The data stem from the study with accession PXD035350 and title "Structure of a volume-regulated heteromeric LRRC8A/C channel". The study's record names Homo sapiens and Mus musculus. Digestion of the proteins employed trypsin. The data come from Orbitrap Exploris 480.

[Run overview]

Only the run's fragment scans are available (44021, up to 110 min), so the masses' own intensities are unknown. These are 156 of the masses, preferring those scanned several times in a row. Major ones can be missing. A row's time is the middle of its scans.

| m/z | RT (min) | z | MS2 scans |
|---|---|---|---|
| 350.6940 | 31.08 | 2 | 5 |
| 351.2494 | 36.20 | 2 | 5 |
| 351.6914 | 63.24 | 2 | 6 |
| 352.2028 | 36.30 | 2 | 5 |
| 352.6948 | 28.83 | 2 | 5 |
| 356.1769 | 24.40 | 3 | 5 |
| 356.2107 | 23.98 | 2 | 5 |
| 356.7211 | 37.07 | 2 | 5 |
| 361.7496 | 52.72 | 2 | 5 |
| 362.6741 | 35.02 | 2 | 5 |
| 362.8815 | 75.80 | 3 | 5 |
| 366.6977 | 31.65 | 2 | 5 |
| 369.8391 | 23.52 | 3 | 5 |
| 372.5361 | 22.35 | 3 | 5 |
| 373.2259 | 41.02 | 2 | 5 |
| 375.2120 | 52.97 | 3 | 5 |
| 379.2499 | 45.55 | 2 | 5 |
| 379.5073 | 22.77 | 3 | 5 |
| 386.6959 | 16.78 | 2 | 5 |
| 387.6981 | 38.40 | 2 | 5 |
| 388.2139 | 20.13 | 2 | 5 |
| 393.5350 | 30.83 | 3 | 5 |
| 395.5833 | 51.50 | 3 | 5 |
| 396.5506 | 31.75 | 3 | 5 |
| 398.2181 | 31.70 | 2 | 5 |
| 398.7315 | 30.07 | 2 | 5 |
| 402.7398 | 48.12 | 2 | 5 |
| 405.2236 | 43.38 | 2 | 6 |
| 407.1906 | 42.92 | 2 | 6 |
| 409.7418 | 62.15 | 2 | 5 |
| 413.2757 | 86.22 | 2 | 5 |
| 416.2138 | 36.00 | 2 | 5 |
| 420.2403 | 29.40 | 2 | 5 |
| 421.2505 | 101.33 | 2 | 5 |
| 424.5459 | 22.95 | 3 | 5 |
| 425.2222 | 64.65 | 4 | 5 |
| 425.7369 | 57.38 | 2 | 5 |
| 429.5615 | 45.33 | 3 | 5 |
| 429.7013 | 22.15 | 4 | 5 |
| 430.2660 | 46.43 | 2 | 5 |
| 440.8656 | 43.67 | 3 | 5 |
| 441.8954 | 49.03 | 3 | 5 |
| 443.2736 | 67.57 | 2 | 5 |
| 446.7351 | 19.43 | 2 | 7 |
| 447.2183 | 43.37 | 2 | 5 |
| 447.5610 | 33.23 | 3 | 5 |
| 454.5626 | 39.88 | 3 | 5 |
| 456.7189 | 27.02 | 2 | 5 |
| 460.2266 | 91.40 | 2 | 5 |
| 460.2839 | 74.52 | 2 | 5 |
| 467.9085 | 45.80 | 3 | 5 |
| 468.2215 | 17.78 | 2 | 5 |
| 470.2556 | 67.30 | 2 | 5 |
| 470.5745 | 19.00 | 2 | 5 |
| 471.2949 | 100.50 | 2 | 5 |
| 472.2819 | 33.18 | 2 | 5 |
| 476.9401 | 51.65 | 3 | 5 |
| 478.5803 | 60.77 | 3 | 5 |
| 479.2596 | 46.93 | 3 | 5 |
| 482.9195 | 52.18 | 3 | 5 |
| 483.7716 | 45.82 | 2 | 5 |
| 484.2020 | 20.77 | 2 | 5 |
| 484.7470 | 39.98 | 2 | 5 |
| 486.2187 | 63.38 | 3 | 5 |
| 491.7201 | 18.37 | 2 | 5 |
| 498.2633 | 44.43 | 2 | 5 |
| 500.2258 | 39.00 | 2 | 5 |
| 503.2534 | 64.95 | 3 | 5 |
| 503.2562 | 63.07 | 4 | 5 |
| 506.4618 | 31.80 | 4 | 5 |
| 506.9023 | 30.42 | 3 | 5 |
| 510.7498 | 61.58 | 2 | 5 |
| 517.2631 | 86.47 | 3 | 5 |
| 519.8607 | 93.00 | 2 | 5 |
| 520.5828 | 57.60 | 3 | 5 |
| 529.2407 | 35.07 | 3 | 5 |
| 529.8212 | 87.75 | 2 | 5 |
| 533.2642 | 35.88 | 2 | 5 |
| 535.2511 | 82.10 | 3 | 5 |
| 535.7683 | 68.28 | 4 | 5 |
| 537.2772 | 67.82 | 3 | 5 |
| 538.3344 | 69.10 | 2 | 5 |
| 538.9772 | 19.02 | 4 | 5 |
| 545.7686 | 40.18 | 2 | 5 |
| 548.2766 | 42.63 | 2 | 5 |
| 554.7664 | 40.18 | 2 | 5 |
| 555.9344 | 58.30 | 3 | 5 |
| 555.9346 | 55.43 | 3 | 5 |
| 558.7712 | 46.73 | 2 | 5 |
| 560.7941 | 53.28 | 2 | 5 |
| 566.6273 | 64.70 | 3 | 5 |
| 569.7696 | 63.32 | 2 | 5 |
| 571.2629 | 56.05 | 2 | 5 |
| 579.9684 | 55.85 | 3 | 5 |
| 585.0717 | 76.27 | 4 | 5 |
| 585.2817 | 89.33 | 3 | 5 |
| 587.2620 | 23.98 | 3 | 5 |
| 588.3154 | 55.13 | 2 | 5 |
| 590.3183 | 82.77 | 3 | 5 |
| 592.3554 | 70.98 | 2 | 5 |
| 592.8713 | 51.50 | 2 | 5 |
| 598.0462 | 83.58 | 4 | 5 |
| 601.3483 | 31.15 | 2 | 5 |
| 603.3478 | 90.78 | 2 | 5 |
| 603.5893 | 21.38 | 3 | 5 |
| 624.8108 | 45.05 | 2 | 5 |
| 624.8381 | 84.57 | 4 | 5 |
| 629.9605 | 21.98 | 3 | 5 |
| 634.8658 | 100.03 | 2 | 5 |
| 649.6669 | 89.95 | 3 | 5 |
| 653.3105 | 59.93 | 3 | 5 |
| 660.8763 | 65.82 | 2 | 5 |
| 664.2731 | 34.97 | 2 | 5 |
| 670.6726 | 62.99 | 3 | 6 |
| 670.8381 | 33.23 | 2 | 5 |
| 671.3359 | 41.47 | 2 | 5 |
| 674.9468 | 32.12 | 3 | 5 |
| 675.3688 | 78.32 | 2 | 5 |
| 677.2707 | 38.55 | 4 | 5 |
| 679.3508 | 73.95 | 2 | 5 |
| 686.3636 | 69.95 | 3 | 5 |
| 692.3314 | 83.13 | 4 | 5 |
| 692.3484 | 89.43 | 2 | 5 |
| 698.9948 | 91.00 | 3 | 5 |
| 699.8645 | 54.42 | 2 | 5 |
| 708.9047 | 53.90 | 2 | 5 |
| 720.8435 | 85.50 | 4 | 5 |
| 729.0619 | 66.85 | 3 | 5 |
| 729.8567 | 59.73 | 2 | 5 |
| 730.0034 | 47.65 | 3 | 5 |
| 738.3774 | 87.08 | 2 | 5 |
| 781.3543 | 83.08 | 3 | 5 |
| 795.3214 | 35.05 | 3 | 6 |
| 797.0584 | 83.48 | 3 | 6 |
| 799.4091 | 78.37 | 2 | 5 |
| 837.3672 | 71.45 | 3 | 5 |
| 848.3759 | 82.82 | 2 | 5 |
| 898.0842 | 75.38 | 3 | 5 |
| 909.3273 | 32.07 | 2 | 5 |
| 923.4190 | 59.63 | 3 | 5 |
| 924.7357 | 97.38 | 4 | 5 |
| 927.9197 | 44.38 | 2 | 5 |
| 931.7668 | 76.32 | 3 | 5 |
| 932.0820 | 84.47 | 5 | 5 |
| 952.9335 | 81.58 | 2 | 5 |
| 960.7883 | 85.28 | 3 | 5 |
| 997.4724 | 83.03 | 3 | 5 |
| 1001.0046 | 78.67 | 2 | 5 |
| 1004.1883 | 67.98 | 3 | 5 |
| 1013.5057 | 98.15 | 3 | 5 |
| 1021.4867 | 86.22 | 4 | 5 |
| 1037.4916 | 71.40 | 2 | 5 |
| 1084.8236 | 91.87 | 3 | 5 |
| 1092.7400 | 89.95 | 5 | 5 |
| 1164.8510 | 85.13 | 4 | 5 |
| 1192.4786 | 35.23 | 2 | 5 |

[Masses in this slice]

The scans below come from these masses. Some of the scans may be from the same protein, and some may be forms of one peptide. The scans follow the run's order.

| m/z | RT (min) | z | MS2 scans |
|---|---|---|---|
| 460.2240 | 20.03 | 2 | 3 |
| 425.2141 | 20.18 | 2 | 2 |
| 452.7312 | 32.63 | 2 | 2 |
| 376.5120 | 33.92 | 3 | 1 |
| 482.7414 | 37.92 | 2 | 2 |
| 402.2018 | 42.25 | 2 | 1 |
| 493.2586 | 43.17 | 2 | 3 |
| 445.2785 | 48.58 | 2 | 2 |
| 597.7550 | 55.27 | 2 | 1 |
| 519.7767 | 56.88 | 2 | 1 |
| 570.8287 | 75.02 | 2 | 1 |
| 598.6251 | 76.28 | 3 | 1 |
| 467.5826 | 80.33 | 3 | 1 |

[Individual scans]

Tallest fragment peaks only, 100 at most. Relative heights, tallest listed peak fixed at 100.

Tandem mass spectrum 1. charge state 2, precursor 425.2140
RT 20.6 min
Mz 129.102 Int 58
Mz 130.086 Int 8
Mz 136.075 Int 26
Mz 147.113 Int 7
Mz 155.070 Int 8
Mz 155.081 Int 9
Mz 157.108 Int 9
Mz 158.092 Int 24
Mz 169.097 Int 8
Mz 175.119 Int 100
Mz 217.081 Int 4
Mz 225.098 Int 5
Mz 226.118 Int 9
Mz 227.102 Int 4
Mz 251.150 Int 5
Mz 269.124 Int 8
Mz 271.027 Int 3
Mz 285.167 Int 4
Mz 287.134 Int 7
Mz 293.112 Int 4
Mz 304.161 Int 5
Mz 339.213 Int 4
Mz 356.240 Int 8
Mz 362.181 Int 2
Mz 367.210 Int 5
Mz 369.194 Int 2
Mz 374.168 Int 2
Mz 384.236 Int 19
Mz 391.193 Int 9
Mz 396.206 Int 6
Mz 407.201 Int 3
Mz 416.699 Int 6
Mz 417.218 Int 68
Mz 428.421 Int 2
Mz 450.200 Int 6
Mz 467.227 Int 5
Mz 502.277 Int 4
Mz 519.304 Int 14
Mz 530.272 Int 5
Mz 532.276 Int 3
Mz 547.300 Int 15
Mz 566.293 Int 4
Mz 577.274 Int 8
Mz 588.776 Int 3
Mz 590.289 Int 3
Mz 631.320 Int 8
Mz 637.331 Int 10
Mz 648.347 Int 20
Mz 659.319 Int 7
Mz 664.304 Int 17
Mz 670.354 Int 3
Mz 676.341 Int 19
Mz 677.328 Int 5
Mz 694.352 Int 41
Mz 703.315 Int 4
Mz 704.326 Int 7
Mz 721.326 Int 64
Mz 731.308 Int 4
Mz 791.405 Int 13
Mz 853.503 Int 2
Peptide candidates: {"KGSWSER": "very strong"}
Protein: Dedicator of cytokinesis protein 7 (DOCK7, Q96N67)
Annotation:
m/z 157.108: y1-H2O
m/z 158.092: y1-NH3
m/z 169.097: b2-NH3
m/z 175.119: y1
m/z 287.134: y2-NH3
m/z 304.161: y2
m/z 374.168: y3-NH3
m/z 391.193: y3
m/z 416.699: p-NH3++
m/z 577.274: y4
m/z 664.304: y5
m/z 703.315: y6-H2O
m/z 721.326: y6

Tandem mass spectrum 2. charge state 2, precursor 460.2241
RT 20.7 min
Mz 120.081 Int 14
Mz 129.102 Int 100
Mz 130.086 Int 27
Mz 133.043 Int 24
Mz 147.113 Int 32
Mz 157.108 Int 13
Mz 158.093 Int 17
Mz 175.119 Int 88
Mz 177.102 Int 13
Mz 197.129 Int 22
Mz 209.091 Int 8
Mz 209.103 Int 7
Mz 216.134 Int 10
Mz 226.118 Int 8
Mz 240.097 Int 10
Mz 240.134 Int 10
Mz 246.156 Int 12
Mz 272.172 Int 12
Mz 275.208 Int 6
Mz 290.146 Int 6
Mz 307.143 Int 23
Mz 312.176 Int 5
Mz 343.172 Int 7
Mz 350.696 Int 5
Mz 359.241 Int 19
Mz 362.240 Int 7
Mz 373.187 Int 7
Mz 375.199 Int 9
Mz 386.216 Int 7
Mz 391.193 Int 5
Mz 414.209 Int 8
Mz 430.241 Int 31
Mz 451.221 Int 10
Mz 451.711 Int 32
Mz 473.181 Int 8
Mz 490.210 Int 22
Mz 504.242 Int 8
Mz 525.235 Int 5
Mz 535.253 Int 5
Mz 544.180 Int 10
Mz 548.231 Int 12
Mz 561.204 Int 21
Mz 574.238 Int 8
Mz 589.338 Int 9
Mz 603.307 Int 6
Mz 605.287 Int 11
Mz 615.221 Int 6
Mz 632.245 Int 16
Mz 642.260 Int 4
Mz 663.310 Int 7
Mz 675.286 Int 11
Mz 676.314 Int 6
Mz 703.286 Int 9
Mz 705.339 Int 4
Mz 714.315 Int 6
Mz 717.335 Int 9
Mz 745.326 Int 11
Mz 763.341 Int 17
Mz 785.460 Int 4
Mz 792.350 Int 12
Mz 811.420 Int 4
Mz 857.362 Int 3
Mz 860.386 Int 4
Peptide candidates: {"RC(cam)EDALR": "strong"}
Protein: Dedicator of cytokinesis protein 7 (DOCK7, Q96N67)
Annotation:
m/z 133.043: C(cam) immonium
m/z 157.108: y1-H2O
m/z 158.093: y1-NH3
m/z 175.119: y1
m/z 359.241: y3
m/z 451.221: p-H2O++
m/z 451.711: p-NH3++
m/z 544.180: b4-NH3
m/z 561.204: b4
m/z 603.307: y5
m/z 615.221: b5-NH3
m/z 632.245: b5
m/z 717.335: a6
m/z 745.326: b6
m/z 763.341: y6

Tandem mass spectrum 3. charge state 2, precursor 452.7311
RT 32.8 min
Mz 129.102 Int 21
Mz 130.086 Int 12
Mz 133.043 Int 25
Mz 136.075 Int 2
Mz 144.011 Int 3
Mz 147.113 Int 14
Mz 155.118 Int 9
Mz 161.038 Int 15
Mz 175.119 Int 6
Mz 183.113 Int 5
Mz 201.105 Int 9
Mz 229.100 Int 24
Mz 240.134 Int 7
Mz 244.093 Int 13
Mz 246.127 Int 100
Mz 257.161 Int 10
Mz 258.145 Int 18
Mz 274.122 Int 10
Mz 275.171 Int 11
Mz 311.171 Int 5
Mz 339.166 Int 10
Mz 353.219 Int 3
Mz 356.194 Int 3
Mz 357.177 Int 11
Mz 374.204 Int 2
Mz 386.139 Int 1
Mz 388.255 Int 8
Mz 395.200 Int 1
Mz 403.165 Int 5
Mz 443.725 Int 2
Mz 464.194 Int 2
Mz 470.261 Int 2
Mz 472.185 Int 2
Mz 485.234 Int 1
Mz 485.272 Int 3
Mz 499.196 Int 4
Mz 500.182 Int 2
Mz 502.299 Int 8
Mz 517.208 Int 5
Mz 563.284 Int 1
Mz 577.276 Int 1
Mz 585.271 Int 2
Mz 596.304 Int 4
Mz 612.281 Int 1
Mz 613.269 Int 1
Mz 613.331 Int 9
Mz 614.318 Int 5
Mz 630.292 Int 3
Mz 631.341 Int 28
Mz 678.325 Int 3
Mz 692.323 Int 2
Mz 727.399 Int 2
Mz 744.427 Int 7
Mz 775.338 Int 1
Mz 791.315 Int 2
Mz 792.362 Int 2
Peptide candidates: {"C(cam)IAGDLQK": "very strong"}
Protein: Pericentrin (PCNT, O95613)
Annotation:
m/z 129.102: y1-H2O
m/z 130.086: y1-NH3
m/z 133.043: a1
m/z 147.113: y1
m/z 244.093: int. AGD
m/z 246.127: a2
m/z 257.161: y2-H2O
m/z 258.145: y2-NH3
m/z 274.122: b2
m/z 275.171: y2
m/z 357.177: int. DLQ
m/z 388.255: y3
m/z 443.725: p-H2O++
m/z 485.272: y4-H2O
m/z 499.196: b5-H2O
m/z 517.208: b5
m/z 612.281: b6-H2O
m/z 613.331: y6-H2O
m/z 614.318: y6-NH3
m/z 630.292: b6
m/z 631.341: y6
m/z 727.399: y7-NH3
m/z 744.427: y7

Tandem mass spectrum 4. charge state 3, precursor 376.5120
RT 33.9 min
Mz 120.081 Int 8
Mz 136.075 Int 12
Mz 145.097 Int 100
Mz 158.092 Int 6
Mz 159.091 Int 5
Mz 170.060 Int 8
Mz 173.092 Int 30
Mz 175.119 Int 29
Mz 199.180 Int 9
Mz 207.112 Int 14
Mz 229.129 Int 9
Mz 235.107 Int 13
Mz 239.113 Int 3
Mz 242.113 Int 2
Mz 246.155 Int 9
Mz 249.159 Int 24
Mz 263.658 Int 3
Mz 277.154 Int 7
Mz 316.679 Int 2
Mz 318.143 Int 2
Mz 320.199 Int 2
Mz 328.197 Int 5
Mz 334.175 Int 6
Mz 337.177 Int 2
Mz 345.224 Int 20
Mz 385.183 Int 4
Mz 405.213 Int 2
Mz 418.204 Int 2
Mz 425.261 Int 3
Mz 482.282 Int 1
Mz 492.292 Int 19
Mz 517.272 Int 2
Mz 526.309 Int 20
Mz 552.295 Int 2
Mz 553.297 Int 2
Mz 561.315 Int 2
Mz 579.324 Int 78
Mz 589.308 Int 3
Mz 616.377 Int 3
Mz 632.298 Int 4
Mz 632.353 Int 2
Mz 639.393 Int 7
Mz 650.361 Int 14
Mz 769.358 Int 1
Peptide candidates: {"WTAHDVENR": "strong"}
Protein: Kelch-like protein 23 (KLHL23, Q8NBE8)
Annotation:
m/z 158.092: y1-NH3
m/z 159.091: W immonium
m/z 175.119: y1
m/z 385.183: y6++
m/z 418.204: y3
m/z 517.272: y4
m/z 632.298: y5
m/z 769.358: y6

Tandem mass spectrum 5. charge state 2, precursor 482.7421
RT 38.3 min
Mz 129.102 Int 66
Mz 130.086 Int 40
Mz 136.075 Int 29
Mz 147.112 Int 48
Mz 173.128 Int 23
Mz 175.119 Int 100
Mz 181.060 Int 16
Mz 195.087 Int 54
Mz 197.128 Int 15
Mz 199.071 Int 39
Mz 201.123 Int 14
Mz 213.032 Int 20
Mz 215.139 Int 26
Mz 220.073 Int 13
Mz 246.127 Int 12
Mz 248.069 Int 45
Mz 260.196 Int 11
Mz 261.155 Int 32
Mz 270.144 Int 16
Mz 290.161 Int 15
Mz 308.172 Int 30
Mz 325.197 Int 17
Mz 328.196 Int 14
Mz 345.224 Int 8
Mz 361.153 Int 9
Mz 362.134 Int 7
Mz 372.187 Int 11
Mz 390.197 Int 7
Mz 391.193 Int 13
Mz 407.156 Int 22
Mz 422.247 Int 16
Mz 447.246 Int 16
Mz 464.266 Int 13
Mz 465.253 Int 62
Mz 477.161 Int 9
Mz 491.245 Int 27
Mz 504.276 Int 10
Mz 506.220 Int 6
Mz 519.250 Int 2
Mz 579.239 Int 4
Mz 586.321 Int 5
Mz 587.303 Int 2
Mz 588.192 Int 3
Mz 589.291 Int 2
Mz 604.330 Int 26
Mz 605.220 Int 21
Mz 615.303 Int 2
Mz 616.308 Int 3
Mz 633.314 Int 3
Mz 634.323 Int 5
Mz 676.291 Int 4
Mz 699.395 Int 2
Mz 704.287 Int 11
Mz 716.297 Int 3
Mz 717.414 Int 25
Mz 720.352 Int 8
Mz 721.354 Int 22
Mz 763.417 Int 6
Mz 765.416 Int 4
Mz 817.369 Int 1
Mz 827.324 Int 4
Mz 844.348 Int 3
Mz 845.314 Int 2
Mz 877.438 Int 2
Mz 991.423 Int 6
Peptide candidates: {"SC(cam)LLTENK": "very strong"}
Protein: Kelch-like protein 23 (KLHL23, Q8NBE8)
Annotation:
m/z 129.102: y1-H2O
m/z 130.086: y1-NH3
m/z 147.112: y1
m/z 220.073: a2
m/z 246.127: y4++
m/z 248.069: b2
m/z 261.155: y2
m/z 361.153: b3
m/z 372.187: y3-H2O
m/z 390.197: y3
m/z 491.245: y4
m/z 586.321: y5-H2O
m/z 587.303: y5-NH3
m/z 604.330: y5
m/z 717.414: y6
m/z 877.438: y7

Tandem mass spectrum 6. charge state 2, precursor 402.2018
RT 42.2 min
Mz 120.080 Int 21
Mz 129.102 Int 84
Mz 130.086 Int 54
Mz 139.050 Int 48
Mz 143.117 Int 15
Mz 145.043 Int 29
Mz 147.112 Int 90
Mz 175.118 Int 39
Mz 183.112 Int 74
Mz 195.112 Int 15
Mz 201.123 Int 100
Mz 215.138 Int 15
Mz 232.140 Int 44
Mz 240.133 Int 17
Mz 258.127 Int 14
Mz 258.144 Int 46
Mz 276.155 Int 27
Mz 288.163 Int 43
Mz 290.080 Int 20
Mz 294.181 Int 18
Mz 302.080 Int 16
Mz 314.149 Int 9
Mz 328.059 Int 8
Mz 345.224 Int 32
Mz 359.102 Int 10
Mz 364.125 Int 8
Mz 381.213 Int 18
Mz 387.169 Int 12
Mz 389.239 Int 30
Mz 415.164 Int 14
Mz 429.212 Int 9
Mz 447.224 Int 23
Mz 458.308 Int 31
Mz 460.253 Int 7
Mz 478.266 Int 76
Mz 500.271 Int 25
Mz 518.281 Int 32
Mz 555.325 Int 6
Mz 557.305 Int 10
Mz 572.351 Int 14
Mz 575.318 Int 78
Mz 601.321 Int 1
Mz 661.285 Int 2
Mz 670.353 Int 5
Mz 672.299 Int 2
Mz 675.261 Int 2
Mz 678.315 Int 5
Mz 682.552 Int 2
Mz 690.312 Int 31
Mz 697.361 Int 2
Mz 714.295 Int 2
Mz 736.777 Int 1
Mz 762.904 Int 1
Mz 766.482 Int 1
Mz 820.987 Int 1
Peptide candidates: none found

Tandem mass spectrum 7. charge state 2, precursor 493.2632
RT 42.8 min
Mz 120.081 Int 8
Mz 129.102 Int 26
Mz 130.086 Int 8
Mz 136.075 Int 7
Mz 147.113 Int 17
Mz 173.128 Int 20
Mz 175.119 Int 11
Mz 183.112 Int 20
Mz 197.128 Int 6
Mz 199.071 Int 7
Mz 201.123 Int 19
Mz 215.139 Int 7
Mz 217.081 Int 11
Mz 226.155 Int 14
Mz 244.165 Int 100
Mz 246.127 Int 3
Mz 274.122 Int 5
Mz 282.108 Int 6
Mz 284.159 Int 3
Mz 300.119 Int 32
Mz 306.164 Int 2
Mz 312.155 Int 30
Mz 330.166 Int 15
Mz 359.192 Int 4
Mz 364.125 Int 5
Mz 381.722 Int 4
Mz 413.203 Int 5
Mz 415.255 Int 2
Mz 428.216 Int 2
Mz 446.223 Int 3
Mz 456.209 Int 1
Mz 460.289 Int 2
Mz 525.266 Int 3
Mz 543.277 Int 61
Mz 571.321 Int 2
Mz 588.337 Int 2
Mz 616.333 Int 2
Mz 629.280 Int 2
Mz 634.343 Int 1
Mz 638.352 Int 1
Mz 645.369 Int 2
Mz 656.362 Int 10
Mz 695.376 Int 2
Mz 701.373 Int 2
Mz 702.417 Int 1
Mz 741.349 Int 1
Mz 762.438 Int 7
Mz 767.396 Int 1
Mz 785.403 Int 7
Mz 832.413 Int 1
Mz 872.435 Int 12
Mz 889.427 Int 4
Peptide candidates: {"LSEIPSDPK": "very strong"}
Protein: Dedicator of cytokinesis protein 7 (DOCK7, Q96N67)
Annotation:
m/z 129.102: y1-H2O
m/z 130.086: y1-NH3
m/z 147.113: y1
m/z 173.128: a2
m/z 183.112: b2-H2O
m/z 199.071: int. SE-H2O
m/z 201.123: b2
m/z 217.081: int. SE
m/z 226.155: y2-H2O
m/z 244.165: y2
m/z 282.108: int. PSD-H2O
m/z 300.119: int. PSD
m/z 312.155: b3-H2O
m/z 330.166: b3
m/z 359.192: y3
m/z 413.203: int. IPSD
m/z 428.216: y4-H2O
m/z 446.223: y4
m/z 525.266: y5-H2O
m/z 543.277: y5
m/z 638.352: y6-H2O
m/z 656.362: y6
m/z 767.396: y7-H2O
m/z 785.403: y7
m/z 872.435: y8

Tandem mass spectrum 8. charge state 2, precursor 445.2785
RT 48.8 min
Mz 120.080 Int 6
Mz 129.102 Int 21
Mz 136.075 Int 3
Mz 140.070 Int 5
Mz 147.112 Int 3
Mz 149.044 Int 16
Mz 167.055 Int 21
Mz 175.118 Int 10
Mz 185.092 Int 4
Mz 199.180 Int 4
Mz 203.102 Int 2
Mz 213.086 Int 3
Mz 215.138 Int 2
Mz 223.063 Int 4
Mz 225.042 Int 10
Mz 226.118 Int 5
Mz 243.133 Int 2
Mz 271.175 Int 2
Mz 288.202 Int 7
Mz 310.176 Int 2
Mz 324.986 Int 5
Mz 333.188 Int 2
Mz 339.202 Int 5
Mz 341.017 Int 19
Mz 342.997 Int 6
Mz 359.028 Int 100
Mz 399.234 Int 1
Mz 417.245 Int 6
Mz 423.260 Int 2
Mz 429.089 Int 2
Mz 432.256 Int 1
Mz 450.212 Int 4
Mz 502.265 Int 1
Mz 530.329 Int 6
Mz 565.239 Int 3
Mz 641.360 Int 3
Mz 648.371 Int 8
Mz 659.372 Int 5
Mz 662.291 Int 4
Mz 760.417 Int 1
Peptide candidates: {"KIPQLYK": "strong"}
Protein: Dedicator of cytokinesis protein 7 (DOCK7, Q96N67)
Annotation:
m/z 129.102: y1-H2O
m/z 136.075: Y immonium
m/z 147.112: y1
m/z 310.176: y2
m/z 423.260: y3
m/z 648.371: y5

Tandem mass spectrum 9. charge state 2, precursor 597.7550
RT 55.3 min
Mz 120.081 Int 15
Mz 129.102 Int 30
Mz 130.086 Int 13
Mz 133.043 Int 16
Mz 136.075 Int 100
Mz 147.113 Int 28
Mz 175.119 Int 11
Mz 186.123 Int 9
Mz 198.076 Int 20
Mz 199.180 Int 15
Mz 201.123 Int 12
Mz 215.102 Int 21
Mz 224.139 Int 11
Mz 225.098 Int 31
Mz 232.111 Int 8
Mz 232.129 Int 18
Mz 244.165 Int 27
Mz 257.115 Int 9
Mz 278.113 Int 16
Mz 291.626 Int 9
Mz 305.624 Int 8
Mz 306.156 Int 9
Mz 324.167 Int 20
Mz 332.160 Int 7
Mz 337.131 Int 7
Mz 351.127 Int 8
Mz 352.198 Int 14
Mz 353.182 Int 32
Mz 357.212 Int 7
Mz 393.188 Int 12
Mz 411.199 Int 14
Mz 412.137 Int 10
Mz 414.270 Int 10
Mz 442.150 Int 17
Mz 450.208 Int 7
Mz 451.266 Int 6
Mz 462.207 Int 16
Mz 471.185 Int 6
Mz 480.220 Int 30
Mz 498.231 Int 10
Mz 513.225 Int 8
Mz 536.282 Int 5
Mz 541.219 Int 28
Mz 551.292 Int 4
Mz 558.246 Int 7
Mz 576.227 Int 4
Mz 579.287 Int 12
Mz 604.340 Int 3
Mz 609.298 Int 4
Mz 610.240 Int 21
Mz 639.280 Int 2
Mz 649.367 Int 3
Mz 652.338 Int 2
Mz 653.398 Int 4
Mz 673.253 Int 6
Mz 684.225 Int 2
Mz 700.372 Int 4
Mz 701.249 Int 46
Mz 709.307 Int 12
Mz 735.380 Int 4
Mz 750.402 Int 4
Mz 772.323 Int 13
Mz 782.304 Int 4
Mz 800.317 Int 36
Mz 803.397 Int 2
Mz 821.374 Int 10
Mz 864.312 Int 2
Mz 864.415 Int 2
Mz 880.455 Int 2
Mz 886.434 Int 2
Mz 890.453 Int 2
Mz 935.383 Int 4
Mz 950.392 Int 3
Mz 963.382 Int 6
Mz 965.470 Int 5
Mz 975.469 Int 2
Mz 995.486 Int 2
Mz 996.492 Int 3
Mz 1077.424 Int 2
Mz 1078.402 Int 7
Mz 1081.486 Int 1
Peptide candidates: {"SHGC(cam)VC(cam)VYNV": "very strong"}
Protein: Kelch-like protein 23 (KLHL23, Q8NBE8)
Annotation:
m/z 133.043: C(cam) immonium
m/z 136.075: Y immonium
m/z 215.102: y2-NH3
m/z 225.098: b2
m/z 232.129: y2
m/z 351.127: b6++
m/z 442.150: b4
m/z 513.225: a5
m/z 541.219: b5
m/z 673.253: a6
m/z 701.249: b6
m/z 772.323: a7
m/z 782.304: b7-H2O
m/z 800.317: b7
m/z 935.383: a8
m/z 963.382: b8
m/z 1077.424: b9

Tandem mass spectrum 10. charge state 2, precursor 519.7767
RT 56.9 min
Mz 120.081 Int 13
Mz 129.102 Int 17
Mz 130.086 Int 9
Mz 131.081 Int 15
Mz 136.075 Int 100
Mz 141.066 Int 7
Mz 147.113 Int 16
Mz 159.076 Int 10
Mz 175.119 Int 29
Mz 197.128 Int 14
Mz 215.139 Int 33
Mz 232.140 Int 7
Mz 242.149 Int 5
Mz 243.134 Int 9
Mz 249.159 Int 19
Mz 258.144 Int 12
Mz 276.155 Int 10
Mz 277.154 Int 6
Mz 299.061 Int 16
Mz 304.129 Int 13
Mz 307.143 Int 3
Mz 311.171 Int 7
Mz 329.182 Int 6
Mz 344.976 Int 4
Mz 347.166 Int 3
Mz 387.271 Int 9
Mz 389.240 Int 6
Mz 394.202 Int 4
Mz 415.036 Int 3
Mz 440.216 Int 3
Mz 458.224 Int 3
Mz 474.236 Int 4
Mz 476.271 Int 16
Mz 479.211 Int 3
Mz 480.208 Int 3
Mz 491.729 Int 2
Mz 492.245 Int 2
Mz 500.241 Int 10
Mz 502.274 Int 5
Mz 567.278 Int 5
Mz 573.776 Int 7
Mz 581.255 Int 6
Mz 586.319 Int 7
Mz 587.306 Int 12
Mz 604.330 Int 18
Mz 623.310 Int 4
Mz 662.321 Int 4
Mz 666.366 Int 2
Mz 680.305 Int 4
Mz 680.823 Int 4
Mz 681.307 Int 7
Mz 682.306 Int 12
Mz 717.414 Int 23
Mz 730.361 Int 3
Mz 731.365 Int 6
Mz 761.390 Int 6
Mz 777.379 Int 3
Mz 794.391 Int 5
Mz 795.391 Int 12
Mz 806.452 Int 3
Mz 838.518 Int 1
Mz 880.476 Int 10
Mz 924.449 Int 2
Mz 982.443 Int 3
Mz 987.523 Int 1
Peptide candidates: {"GTYLQSIEK": "very strong"}
Protein: Kelch-like protein 23 (KLHL23, Q8NBE8)
Annotation:
m/z 129.102: y1-H2O
m/z 130.086: y1-NH3
m/z 131.081: a2
m/z 136.075: Y immonium
m/z 141.066: b2-H2O
m/z 147.113: y1
m/z 159.076: b2
m/z 215.139: int. IE-CO
m/z 242.149: int. LQ
m/z 243.134: int. IE
m/z 249.159: int. YL-CO
m/z 258.144: y2-H2O
m/z 276.155: y2
m/z 277.154: int. YL
m/z 304.129: b3-H2O
m/z 311.171: int. LQS-H2O
m/z 329.182: int. LQS
m/z 389.240: y3
m/z 458.224: int. QSIE
m/z 476.271: y4
m/z 492.245: int. YLQS
m/z 586.319: y5-H2O
m/z 587.306: y5-NH3
m/z 604.330: y5
m/z 717.414: y6
m/z 880.476: y7

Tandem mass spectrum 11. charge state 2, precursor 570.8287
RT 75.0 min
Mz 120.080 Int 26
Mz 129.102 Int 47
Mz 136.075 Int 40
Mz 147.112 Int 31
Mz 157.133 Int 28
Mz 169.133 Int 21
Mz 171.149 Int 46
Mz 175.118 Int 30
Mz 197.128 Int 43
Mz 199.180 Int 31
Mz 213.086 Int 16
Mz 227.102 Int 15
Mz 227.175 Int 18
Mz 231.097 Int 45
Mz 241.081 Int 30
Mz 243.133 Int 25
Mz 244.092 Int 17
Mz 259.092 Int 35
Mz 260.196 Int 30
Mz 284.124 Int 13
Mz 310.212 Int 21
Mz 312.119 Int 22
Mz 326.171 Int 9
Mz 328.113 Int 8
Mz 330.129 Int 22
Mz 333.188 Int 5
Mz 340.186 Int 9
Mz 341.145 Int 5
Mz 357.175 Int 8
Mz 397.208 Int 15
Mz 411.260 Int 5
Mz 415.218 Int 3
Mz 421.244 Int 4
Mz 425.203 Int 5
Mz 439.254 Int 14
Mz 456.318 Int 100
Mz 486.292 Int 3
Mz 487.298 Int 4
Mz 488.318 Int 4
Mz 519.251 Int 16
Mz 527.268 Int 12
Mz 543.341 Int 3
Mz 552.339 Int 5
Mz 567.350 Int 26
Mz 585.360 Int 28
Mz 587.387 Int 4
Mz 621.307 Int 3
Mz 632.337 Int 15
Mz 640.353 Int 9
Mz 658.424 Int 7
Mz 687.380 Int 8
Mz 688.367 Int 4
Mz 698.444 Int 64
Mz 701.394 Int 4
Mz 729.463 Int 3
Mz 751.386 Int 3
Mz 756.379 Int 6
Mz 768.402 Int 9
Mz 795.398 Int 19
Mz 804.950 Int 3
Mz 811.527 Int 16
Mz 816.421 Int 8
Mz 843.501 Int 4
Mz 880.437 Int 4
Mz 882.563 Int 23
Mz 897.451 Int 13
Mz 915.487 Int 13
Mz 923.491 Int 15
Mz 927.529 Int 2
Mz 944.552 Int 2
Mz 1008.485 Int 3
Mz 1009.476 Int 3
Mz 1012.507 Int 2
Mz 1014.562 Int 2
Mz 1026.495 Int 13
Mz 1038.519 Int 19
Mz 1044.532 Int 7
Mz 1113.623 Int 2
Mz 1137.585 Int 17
Peptide candidates: {"EEAIIEPVIK": "weak", "EEAILEPVIK": "weak"}
Protein: Kelch-like protein 23 (KLHL23, Q8NBE8)
Annotation (best match):
m/z 129.102: y1-H2O
m/z 147.112: y1
m/z 231.097: a2
m/z 241.081: b2-H2O
m/z 259.092: b2
m/z 260.196: y2
m/z 310.212: int. PVI
m/z 312.119: b3-H2O
m/z 326.171: int. EPV
m/z 330.129: b3
m/z 340.186: int. IEP
m/z 425.203: b4-H2O
m/z 439.254: int. IEPV
m/z 456.318: y4
m/z 567.350: y5-H2O
m/z 585.360: y5
m/z 698.444: y6
m/z 811.527: y7
m/z 882.563: y8

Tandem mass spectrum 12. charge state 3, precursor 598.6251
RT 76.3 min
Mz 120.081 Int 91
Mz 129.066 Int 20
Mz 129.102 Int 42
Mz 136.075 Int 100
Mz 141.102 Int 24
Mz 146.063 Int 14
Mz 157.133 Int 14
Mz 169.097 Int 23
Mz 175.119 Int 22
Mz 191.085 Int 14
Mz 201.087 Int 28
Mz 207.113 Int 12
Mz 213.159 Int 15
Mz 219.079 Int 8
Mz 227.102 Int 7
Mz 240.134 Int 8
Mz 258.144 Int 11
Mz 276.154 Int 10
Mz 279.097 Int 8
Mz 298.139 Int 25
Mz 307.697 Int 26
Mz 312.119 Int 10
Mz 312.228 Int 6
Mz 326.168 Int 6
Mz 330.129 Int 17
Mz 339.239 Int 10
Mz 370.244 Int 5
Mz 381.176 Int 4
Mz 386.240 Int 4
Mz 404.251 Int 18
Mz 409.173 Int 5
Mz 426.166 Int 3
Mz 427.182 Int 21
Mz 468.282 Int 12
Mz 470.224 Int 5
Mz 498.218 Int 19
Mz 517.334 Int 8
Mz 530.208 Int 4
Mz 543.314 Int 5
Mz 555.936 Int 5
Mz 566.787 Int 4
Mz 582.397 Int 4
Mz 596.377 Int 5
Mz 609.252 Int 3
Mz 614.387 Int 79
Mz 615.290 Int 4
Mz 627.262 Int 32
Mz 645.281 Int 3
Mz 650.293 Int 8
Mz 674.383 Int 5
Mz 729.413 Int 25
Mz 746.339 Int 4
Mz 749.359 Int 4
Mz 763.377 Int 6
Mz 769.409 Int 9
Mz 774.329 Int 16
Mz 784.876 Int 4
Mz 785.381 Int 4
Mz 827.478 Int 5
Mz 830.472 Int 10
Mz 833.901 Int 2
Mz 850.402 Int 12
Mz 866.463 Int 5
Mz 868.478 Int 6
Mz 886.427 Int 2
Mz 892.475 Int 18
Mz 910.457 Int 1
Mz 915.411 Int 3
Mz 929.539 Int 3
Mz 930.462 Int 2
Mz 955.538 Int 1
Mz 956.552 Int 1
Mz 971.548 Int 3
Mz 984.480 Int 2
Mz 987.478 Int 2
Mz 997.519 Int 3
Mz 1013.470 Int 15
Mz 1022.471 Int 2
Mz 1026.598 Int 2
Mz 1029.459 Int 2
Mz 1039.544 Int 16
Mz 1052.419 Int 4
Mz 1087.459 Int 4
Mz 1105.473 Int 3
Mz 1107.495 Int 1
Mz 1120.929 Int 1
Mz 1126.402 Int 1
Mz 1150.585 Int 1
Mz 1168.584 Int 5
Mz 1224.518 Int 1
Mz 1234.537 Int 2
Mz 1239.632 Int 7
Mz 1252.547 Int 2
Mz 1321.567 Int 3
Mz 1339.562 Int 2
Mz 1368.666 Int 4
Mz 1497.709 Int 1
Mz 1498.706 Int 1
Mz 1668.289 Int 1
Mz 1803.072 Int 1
Peptide candidates: {"GAPAEEAEFYDPLKEK": "very strong"}
Protein: Kelch-like protein 23 (KLHL23, Q8NBE8)
Annotation:
m/z 120.081: F immonium
m/z 129.066: b2
m/z 129.102: y1-H2O
m/z 136.075: Y immonium
m/z 141.102: int. AP-CO
m/z 169.097: int. AP
m/z 201.087: int. AE
m/z 240.134: int. APA
m/z 258.144: y2-H2O
m/z 276.154: y2
m/z 279.097: int. YD
m/z 298.139: int. PAE
m/z 307.697: y5++
m/z 312.119: int. AEE-H2O
m/z 326.168: int. DPL
m/z 330.129: int. AEE
m/z 339.239: int. PLK
m/z 386.240: y3-H2O
m/z 404.251: y3
m/z 426.166: int. FYD
m/z 427.182: int. PAEE
m/z 468.282: int. PLKE
m/z 498.218: int. PAEEA
m/z 517.334: y4
m/z 555.936: y14+++
m/z 596.377: y5-H2O
m/z 614.387: y5
m/z 627.262: int. PAEEAE
m/z 729.413: y6
m/z 749.359: y12++
m/z 784.876: y13++
m/z 785.381: y13++ isotope
m/z 892.475: y7
m/z 1039.544: y8
m/z 1150.585: y9-H2O
m/z 1168.584: y9
m/z 1239.632: y10
m/z 1368.666: y11
m/z 1497.709: y12
m/z 1498.706: y12 isotope

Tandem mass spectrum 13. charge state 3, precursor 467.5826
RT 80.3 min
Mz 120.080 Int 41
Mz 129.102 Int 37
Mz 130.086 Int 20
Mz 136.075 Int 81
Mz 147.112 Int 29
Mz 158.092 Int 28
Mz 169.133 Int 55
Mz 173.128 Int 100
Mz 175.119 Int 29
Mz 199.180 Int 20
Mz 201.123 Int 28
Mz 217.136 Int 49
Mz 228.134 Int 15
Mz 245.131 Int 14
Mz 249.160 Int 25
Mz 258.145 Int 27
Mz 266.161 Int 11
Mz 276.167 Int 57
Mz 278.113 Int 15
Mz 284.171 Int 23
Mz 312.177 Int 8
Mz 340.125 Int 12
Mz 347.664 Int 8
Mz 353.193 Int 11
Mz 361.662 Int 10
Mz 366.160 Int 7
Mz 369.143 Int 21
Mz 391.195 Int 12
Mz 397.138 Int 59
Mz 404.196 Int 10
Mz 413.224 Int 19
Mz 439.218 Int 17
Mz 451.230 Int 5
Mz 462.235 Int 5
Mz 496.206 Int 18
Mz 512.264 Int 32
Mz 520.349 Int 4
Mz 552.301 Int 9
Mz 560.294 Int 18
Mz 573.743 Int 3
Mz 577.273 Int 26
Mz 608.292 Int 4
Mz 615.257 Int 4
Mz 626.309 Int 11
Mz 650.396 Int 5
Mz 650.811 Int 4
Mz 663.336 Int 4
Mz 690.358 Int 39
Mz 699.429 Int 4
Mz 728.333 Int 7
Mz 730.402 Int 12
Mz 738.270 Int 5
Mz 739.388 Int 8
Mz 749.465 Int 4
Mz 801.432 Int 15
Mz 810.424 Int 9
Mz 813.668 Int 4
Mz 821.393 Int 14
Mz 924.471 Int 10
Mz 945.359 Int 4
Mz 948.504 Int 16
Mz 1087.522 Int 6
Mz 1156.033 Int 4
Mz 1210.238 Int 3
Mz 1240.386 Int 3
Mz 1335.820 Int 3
Peptide candidates: {"SLIYNALNPMHK": "very strong"}
Protein: Kelch-like protein 23 (KLHL23, Q8NBE8)
Annotation:
m/z 129.102: y1-H2O
m/z 130.086: y1-NH3
m/z 136.075: Y immonium
m/z 147.112: y1
m/z 173.128: a2
m/z 201.123: b2
m/z 266.161: y2-H2O
m/z 284.171: y2
m/z 366.160: int. PMH
m/z 462.235: int. IYNA
m/z 512.264: y4
m/z 626.309: y5
m/z 739.388: y6
m/z 810.424: y7
m/z 924.471: y8
m/z 1087.522: y9
Probable co-eluting peptide: LMIWDTR (2+, m/z 467.74): y1 175.119, b2 245.131, y2 276.167, y3 391.195, y4 577.273, y5 690.358, y6 821.393

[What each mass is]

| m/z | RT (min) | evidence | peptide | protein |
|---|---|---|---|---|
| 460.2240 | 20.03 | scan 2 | RC(cam)EDALR | DOCK7 |
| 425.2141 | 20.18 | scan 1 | KGSWSER | DOCK7 |
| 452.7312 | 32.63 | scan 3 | C(cam)IAGDLQK | PCNT |
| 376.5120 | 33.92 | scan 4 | WTAHDVENR | KLHL23 |
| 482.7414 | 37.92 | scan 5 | SC(cam)LLTENK | KLHL23 |
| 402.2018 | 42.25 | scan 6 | unknown | - |
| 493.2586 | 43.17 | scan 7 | LSEIPSDPK | DOCK7 |
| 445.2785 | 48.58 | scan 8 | KIPQLYK | DOCK7 |
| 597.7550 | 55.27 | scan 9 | SHGC(cam)VC(cam)VYNV | KLHL23 |
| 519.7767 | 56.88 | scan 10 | GTYLQSIEK | KLHL23 |
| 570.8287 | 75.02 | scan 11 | EEAIIEPVIK (I or L uncertain) | KLHL23 |
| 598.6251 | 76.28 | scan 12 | GAPAEEAEFYDPLKEK | KLHL23 |
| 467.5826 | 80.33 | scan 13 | SLIYNALNPMHK | KLHL23 |

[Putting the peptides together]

- Scans 1, 2, 7 and 8: 4 peptides of Dedicator of cytokinesis protein 7 (DOCK7, Q96N67). These scans cover residues 430-436, 2045-2053, 2071-2077 and 2112-2118 of its 2140 residues.
- Scans 4, 5, 9, 10, 11, 12 and 13: 7 peptides of Kelch-like protein 23 (KLHL23, Q8NBE8). These scans cover residues 197-215, 244-251, 254-265, 380-395, 521-529 and 549-558 of its 558 residues.